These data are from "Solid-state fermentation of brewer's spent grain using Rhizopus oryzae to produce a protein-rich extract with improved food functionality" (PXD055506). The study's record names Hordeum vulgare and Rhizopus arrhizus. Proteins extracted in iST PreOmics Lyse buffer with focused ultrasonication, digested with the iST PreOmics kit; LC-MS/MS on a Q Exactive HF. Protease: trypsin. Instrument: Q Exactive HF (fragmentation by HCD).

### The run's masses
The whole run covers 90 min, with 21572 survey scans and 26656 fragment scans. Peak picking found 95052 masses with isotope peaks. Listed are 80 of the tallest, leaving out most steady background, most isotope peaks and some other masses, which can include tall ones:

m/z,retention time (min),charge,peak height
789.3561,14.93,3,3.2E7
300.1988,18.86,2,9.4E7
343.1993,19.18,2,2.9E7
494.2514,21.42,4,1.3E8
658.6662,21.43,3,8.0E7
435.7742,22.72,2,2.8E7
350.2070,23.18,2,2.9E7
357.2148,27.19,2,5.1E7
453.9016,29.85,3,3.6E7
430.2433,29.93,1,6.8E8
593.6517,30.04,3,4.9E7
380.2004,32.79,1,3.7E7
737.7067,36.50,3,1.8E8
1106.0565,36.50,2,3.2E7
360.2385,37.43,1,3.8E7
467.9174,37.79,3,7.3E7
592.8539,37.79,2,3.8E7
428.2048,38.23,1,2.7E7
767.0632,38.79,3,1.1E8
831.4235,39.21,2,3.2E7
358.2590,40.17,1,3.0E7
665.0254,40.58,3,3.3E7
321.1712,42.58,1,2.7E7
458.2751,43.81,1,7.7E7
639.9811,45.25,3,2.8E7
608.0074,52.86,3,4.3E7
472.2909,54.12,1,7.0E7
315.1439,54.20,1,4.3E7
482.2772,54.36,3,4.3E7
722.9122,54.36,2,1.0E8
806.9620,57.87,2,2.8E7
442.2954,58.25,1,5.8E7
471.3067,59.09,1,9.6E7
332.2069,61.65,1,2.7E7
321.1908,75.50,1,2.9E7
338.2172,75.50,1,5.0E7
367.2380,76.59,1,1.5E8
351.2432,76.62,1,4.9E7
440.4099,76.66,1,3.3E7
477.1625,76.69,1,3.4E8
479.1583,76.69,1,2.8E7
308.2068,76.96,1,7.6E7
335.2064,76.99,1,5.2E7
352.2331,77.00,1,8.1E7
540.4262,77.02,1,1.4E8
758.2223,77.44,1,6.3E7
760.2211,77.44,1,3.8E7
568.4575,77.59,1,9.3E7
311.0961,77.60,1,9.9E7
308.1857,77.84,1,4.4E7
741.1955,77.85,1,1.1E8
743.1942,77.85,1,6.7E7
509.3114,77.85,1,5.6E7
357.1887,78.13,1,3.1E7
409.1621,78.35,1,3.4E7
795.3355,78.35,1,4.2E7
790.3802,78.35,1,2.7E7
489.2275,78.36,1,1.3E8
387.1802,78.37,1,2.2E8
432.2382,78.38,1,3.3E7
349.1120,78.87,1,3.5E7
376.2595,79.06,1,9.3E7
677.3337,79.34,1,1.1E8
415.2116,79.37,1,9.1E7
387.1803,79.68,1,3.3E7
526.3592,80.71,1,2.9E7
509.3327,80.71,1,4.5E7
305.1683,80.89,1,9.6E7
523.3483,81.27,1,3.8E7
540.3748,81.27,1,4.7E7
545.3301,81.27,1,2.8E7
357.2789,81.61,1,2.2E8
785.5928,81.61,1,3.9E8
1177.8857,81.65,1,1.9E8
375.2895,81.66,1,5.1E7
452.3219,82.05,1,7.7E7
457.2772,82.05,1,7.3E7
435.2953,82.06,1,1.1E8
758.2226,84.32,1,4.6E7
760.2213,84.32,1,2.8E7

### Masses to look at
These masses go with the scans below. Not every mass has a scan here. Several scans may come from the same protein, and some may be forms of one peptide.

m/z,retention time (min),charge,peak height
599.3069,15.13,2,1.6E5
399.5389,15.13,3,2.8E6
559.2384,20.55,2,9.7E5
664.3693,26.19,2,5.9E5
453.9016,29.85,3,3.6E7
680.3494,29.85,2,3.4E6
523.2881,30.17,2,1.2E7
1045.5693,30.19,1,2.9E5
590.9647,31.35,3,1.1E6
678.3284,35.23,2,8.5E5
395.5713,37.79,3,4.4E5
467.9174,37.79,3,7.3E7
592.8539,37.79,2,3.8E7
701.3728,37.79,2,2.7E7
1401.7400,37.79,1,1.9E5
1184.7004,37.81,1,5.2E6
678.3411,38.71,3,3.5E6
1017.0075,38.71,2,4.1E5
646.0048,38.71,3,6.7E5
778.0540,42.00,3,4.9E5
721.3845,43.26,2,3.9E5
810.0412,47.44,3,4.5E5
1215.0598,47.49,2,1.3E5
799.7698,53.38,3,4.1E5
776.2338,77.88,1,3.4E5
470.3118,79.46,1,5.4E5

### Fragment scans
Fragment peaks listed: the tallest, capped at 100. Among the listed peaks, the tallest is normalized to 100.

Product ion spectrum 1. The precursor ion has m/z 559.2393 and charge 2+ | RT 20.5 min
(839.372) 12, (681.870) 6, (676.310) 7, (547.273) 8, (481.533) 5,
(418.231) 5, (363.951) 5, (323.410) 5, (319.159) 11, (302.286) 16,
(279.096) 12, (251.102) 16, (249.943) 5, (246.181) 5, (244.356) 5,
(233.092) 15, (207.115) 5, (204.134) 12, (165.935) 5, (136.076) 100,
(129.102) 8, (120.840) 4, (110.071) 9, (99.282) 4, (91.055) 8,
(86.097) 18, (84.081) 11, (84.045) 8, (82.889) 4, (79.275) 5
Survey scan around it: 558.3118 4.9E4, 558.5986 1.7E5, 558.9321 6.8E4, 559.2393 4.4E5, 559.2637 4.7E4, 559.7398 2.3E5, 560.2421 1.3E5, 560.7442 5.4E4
Ion assignments: 84.045 is immonium E-H2O; 84.081 is immonium K-NH3; 129.102 is y1-H2O; 136.076 is immonium Y; 204.134 is y2; 251.102 is a2; 279.096 is b2; 319.159 is y3; 418.231 is y4; 547.273 is y5; 676.310 is y6; 839.372 is y7
Best hit: YDYEEVDGK
Estimated confidence: near certain
Not ruled out: none in contention

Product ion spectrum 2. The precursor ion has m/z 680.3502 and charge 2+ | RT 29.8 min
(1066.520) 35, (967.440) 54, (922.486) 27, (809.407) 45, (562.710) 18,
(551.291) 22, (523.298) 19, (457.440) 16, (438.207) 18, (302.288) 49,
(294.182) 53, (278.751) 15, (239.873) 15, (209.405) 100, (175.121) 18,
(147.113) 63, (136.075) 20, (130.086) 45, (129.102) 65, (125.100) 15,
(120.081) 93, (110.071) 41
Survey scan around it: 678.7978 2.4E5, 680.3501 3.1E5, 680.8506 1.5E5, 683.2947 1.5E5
Ion assignments: 110.071 is immonium H; 120.081 is immonium F; 129.102 is a2; 130.086 is y1-NH3; 147.113 is y1; 294.182 is y2; 438.207 is b5; 523.298 is a6; 551.291 is b6; 809.407 is y7; 922.486 is y8; 967.440 is b10; 1066.520 is b11
Best hit: VGSGHLDVSDVFK
Estimated confidence: very likely
Not ruled out: none in contention

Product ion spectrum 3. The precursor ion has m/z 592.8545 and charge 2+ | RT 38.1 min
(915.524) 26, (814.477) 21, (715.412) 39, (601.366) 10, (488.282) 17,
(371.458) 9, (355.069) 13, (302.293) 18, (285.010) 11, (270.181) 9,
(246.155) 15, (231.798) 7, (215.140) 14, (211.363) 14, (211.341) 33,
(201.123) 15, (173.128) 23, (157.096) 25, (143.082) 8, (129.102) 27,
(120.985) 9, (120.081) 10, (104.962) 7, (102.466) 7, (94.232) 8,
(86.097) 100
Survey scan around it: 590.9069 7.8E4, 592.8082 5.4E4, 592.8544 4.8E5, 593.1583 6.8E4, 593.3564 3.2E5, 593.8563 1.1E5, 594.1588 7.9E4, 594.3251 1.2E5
Ion assignments: 86.097 is immonium L/I; 129.102 is a2; 157.096 is b2; 173.128 is int(TV-CO); 201.123 is int(TV); 215.140 is int(LT); 246.155 is y2; 270.181 is b3; 488.282 is y4; 601.366 is y5; 715.412 is y6; 814.477 is y7; 915.524 is y8
Best hit: GVLTVNLIEAR
Estimated confidence: near certain
Not ruled out: none in contention

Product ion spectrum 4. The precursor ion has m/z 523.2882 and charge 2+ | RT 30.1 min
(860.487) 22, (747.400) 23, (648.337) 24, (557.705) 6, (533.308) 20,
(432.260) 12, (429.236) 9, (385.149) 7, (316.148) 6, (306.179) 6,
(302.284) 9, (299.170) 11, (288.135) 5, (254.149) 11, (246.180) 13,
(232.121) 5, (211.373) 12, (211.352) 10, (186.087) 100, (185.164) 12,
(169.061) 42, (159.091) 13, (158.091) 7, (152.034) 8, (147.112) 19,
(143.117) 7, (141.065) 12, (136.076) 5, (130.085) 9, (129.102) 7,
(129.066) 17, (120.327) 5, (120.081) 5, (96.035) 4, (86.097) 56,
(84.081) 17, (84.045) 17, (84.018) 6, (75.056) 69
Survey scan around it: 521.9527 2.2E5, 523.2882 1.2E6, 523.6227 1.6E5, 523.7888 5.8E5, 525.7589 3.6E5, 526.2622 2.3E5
Ion assignments: 84.045 is immonium Q-NH3; 84.081 is immonium K-NH3; 86.097 is immonium L/I; 129.102 is y1-H2O; 130.085 is y1-NH3; 147.112 is y1; 158.091 is a2; 159.091 is immonium W; 169.061 is b2-NH3; 186.087 is b2; 246.180 is y2; 288.135 is int(TW); 299.170 is b3; 316.148 is int(VDT); 429.236 is int(LVDT); 432.260 is y3; 533.308 is y4; 648.337 is y5; 747.400 is y6; 860.487 is y7
Best hit: GQLVDTWVK
Estimated confidence: near certain
Not ruled out: none in contention

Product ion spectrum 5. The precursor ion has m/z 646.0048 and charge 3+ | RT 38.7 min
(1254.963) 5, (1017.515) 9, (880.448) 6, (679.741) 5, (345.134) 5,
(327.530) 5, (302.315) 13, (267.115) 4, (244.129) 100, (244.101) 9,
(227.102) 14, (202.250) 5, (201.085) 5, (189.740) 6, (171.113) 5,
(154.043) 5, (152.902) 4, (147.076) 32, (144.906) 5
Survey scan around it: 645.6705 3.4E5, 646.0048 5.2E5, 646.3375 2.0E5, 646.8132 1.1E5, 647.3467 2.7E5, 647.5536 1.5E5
Ion assignments: 147.076 is y1; 171.113 is b2; 201.085 is int(AE); 227.102 is y2-NH3; 244.129 is y2; 880.448 is b9; 1017.515 is b10
Best hit: LGLSSHGEVHIIAEFTPQ with an M+1 precursor
Estimated confidence: very likely
Not ruled out: none in contention

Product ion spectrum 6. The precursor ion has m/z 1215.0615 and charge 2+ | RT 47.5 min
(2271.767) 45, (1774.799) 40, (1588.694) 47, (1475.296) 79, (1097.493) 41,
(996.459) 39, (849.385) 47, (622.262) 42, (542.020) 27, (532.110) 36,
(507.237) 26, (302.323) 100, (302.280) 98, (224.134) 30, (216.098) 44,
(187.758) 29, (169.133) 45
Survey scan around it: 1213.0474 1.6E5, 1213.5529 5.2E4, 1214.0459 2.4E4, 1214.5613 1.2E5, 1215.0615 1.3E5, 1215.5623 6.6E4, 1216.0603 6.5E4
Ion assignments: 216.098 is b2; 507.237 is y5; 622.262 is y6; 849.385 is y8; 996.459 is y9; 1097.493 is y10; 1588.694 is y14; 1774.799 is y15
Best hit: NTENPVWN(deam)QTFTFNIDEGSSK
Estimated confidence: toss-up
Not ruled out: NTENPVWNQTFTFNIDEGSSK with an M+1 precursor - long shot; NTENPVWNQ(deam)TFTFNIDEGSSK - long shot
A deamidated peptide is hard to tell from a heavier isotope of the unmodified one.

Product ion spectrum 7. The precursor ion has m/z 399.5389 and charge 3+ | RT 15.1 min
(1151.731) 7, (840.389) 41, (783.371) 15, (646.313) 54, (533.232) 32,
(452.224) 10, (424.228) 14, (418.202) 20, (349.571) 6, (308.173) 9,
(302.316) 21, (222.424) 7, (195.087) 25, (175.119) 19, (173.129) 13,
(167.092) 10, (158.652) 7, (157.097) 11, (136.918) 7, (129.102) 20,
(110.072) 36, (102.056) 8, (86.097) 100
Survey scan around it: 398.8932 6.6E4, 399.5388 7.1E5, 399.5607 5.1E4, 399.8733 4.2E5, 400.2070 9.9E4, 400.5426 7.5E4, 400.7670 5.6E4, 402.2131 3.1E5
Ion assignments: 86.097 is immonium L/I; 102.056 is immonium E; 110.072 is immonium H; 129.102 is a2; 157.097 is b2; 167.092 is int(GH-CO); 175.119 is y1; 195.087 is int(GH); 308.173 is int(IGH); 418.202 is y3; 533.232 is y4; 646.313 is y5; 783.371 is y6; 840.389 is y7
Best hit: VGSIGHIDNER
Estimated confidence: near certain
Not ruled out: none in contention

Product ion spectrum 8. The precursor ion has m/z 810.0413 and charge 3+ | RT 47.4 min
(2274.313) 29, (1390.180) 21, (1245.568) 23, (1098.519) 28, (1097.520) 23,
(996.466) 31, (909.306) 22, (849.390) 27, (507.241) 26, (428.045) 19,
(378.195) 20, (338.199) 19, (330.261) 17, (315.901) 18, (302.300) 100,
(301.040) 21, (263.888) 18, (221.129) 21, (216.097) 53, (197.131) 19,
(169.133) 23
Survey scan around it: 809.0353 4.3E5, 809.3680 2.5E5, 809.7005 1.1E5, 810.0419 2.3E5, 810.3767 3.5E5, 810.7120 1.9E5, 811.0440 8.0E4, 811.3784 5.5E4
Ion assignments: 216.097 is b2; 378.195 is y4; 507.241 is y5; 849.390 is y8; 996.466 is y9; 1097.520 is y10; 1098.519 is y19-NH3++
Best hit: NTENPVWNQTFTFNIDEGSSK
Estimated confidence: very likely
Not ruled out: none in contention

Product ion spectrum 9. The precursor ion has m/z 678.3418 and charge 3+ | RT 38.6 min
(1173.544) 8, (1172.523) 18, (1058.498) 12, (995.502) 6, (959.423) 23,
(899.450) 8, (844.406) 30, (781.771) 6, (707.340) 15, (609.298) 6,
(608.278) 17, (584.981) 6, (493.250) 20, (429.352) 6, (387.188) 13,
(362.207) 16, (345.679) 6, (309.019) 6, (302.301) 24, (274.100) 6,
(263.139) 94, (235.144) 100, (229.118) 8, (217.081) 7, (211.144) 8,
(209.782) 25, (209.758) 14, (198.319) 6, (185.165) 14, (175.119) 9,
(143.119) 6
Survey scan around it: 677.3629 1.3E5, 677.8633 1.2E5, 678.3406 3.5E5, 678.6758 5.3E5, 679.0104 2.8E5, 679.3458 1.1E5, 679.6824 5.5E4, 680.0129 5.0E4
Ion assignments: 175.119 is y1; 217.081 is int(DT); 229.118 is int(ID); 235.144 is a2; 263.139 is b2; 274.100 is int(DTG); 362.207 is b3; 387.188 is int(IDTG); 493.250 is y4; 608.278 is y5; 707.340 is y6; 844.406 is y7; 959.423 is y8; 1058.498 is y9
Best hit: VYVIDTGINVDHVDFNGR
Estimated confidence: near certain
Not ruled out: none in contention

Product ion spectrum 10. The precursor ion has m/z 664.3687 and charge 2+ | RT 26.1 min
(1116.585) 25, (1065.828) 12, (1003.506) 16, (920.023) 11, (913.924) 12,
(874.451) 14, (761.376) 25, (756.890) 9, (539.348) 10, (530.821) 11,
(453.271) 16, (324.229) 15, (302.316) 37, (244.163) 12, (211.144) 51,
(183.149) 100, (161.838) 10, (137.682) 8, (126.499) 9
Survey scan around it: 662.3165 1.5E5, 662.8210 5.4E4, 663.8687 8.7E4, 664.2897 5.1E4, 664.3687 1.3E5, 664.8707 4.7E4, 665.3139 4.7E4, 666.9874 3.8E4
Ion assignments: 183.149 is a2; 211.144 is b2; 244.163 is y2; 324.229 is b3; 453.271 is b4; 761.376 is y7; 874.451 is y8; 1003.506 is y9; 1116.585 is y10
Best hit: PILEITSNQSPK with an M+1 precursor
Estimated confidence: very likely
Not ruled out: none in contention

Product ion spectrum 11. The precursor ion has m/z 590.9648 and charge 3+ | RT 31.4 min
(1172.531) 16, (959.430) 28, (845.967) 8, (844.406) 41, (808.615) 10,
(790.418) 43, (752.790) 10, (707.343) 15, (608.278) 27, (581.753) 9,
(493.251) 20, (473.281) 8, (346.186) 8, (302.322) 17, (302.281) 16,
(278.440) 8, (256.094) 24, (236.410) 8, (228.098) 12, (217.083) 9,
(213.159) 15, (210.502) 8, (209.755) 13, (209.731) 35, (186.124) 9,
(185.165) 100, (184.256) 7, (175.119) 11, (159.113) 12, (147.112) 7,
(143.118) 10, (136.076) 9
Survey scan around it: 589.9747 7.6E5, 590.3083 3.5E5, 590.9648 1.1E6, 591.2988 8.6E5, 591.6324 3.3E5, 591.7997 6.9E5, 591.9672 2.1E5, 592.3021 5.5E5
Relative to scan 9, the neutral mass is about 262.13 Da lighter. Recurring here: that scan's y1, y4, y5, y6, y7 and y8.
Ion assignments: 175.119 is y1; 185.165 is a2; 213.159 is b2; 217.083 is int(DT); 346.186 is y3; 493.251 is y4; 608.278 is y5; 707.343 is y6; 844.406 is y7; 959.430 is y8; 1172.531 is y10
Best hit: VIDTGINVDHVDFNGR
Estimated confidence: near certain
Not ruled out: none in contention

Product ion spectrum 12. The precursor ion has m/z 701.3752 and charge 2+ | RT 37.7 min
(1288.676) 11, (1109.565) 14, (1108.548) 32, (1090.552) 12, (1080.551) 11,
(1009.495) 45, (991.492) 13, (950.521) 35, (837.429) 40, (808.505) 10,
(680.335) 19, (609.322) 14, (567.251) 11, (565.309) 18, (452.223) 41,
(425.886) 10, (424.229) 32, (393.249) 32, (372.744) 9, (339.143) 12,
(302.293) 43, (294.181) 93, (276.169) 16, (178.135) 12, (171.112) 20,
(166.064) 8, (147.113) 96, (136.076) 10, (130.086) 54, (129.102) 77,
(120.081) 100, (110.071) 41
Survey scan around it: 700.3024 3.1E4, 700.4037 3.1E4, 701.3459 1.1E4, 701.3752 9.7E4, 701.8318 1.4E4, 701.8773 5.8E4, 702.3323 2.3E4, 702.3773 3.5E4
Ion assignments: 110.071 is immonium H; 120.081 is immonium F; 129.102 is y1-H2O; 130.086 is y1-NH3; 147.113 is y1; 171.112 is b2; 276.169 is y2-H2O; 294.181 is y2; 339.143 is int(GSGH); 393.249 is y3; 424.229 is a5; 452.223 is b5; 565.309 is b6; 609.322 is y5; 680.335 is b7; 837.429 is y7; 950.521 is y8; 991.492 is b10-H2O; 1009.495 is b10; 1090.552 is b11-H2O; 1108.548 is b11
Best hit: IGSGHLDLTDVFK
Estimated confidence: near certain
Not ruled out: none in contention

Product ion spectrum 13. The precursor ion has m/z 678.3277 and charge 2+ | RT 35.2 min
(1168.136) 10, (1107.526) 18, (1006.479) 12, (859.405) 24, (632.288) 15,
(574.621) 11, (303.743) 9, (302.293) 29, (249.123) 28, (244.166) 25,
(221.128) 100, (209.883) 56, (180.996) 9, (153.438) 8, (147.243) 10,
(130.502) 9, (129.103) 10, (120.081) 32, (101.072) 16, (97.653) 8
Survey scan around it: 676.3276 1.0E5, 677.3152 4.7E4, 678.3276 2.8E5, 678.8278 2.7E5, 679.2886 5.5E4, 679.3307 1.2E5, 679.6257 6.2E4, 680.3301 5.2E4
Ion assignments: 120.081 is immonium F; 129.103 is y1-H2O; 221.128 is a2; 244.166 is y2; 249.123 is b2; 632.288 is y6; 859.405 is y8; 1006.479 is y9; 1107.526 is y10
Best hit: TFTFNIDEGSPK
Estimated confidence: very likely
Not ruled out: none in contention

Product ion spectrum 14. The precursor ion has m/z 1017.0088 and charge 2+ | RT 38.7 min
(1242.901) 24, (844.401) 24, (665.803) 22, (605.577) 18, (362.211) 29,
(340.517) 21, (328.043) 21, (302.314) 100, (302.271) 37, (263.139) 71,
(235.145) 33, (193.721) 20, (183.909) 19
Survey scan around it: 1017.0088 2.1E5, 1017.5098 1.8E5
Same neutral mass as scan 9, in a different charge state and at about the same time. Shared peaks include that scan's b2, b3 and y7.
Ion assignments: 235.145 is a2; 263.139 is b2; 362.211 is b3; 844.401 is y7
Best hit: VYVIDTGINVDHVDFNGR
Estimated confidence: toss-up
Not ruled out: none in contention

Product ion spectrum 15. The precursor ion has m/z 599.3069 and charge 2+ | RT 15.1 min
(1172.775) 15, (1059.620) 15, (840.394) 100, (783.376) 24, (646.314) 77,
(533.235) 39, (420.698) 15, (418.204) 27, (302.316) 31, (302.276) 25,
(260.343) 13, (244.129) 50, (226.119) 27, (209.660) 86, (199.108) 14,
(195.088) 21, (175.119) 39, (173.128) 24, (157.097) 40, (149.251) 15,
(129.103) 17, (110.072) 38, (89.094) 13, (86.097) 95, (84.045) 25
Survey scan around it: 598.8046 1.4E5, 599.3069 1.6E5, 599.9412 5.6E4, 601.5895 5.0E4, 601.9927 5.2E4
Ion assignments: 84.045 is immonium E-H2O; 86.097 is immonium L/I; 110.072 is immonium H; 129.103 is a2; 157.097 is b2; 175.119 is y1; 195.088 is int(GH); 226.119 is b3-H2O; 244.129 is b3; 418.204 is y3; 420.698 is y7++; 533.235 is y4; 646.314 is y5; 783.376 is y6; 840.394 is y7
Best hit: VGSIGHIDNER with an M+1 precursor
Estimated confidence: near certain
Not ruled out: none in contention

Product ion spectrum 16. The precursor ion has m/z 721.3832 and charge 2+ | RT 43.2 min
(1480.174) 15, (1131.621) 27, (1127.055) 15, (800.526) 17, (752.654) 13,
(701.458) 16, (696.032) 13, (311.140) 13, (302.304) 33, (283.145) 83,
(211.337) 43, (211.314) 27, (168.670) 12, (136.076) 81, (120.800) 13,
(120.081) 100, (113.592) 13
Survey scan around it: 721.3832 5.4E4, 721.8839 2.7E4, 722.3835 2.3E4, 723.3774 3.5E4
Ion assignments: 120.081 is immonium F; 136.076 is immonium Y; 283.145 is a2; 311.140 is b2; 701.458 is y6; 800.526 is y7; 1131.621 is y10
Best hit: FYSDEVLQTIVK
Estimated confidence: very likely
Not ruled out: none in contention

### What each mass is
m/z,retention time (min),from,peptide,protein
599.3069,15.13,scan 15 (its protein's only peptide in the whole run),VGSIGHIDNER with an M+1 precursor,L-dopachrome isomerase (A0A9P6Y316) (rests on one peptide)
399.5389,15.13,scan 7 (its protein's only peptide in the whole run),VGSIGHIDNER,L-dopachrome isomerase (A0A9P6Y316) (rests on one peptide)
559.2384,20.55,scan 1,YDYEEVDGK,"phosphoglucomutase (alpha-D-glucose-1,6-bisphosphate-dependent) (A0A9P6XHH4)"
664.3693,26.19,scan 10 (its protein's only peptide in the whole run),PILEITSNQSPK with an M+1 precursor,L-dopachrome isomerase (A0A9P6Y316) (rests on one peptide)
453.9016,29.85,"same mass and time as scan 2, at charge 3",VGSGHLDVSDVFK,C2 domain-containing protein (A0A9P6YMV4)
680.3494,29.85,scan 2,VGSGHLDVSDVFK,C2 domain-containing protein (A0A9P6YMV4)
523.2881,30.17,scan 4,GQLVDTWVK,C2 domain-containing protein (A0A9P6YMV4)
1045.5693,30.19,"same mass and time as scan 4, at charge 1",GQLVDTWVK,C2 domain-containing protein (A0A9P6YMV4)
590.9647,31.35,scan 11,VIDTGINVDHVDFNGR,Serine protease (A0A9P6Y836)
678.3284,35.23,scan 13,TFTFNIDEGSPK,a variant or close relative of C2 domain-containing protein (A0A9P6YMV4)
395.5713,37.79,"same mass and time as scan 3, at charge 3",GVLTVNLIEAR,C2 domain-containing protein (A0A9P6YMV4)
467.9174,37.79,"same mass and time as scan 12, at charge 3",IGSGHLDLTDVFK,a variant or close relative of C2 domain-containing protein (A0A9P6YMV4)
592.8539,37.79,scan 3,GVLTVNLIEAR,C2 domain-containing protein (A0A9P6YMV4)
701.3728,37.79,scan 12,IGSGHLDLTDVFK,a variant or close relative of C2 domain-containing protein (A0A9P6YMV4)
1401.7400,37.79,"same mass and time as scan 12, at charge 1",IGSGHLDLTDVFK,a variant or close relative of C2 domain-containing protein (A0A9P6YMV4)
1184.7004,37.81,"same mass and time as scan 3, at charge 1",GVLTVNLIEAR,C2 domain-containing protein (A0A9P6YMV4)
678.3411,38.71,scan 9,VYVIDTGINVDHVDFNGR,Serine protease (A0A9P6Y836)
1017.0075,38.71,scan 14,VYVIDTGINVDHVDFNGR (uncertain),"Serine protease (A0A9P6Y836), if the peptide is right"
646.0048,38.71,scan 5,LGLSSHGEVHIIAEFTPQ with an M+1 precursor,C2 domain-containing protein (A0A9P6YMV4)
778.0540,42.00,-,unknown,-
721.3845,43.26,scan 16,FYSDEVLQTIVK,"phosphoglucomutase (alpha-D-glucose-1,6-bisphosphate-dependent) (A0A9P6XHH4)"
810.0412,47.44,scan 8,NTENPVWNQTFTFNIDEGSSK,C2 domain-containing protein (A0A9P6YMV4)
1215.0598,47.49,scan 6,NTENPVWN(deam)QTFTFNIDEGSSK (uncertain),C2 domain-containing protein (A0A9P6YMV4)
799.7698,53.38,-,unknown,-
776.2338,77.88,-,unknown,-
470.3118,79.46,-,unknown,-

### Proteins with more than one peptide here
- Scans 1 and 16: 2 peptides of phosphoglucomutase (alpha-D-glucose-1,6-bisphosphate-dependent) (G6F64_001769, A0A9P6XHH4). These scans cover residues 66-77 and 428-436 of its 558 residues.
- Scans 2, 3, 4, 5, 6, 8, 12 and 13: 7 peptides of C2 domain-containing protein (G6F51_001056, A0A9P6YMV4) or of its close relatives.
- Scans 7, 10 and 15: 2 peptides of L-dopachrome isomerase (G6F51_009888, A0A9P6Y316). These scans cover residues 2-13 and 61-71 of its 120 residues.
- Scans 9 and 11: 2 peptides of Serine protease (G6F51_007963, A0A9P6Y836). These scans cover residues 172-189 of its 451 residues. Scan 14 may belong here too.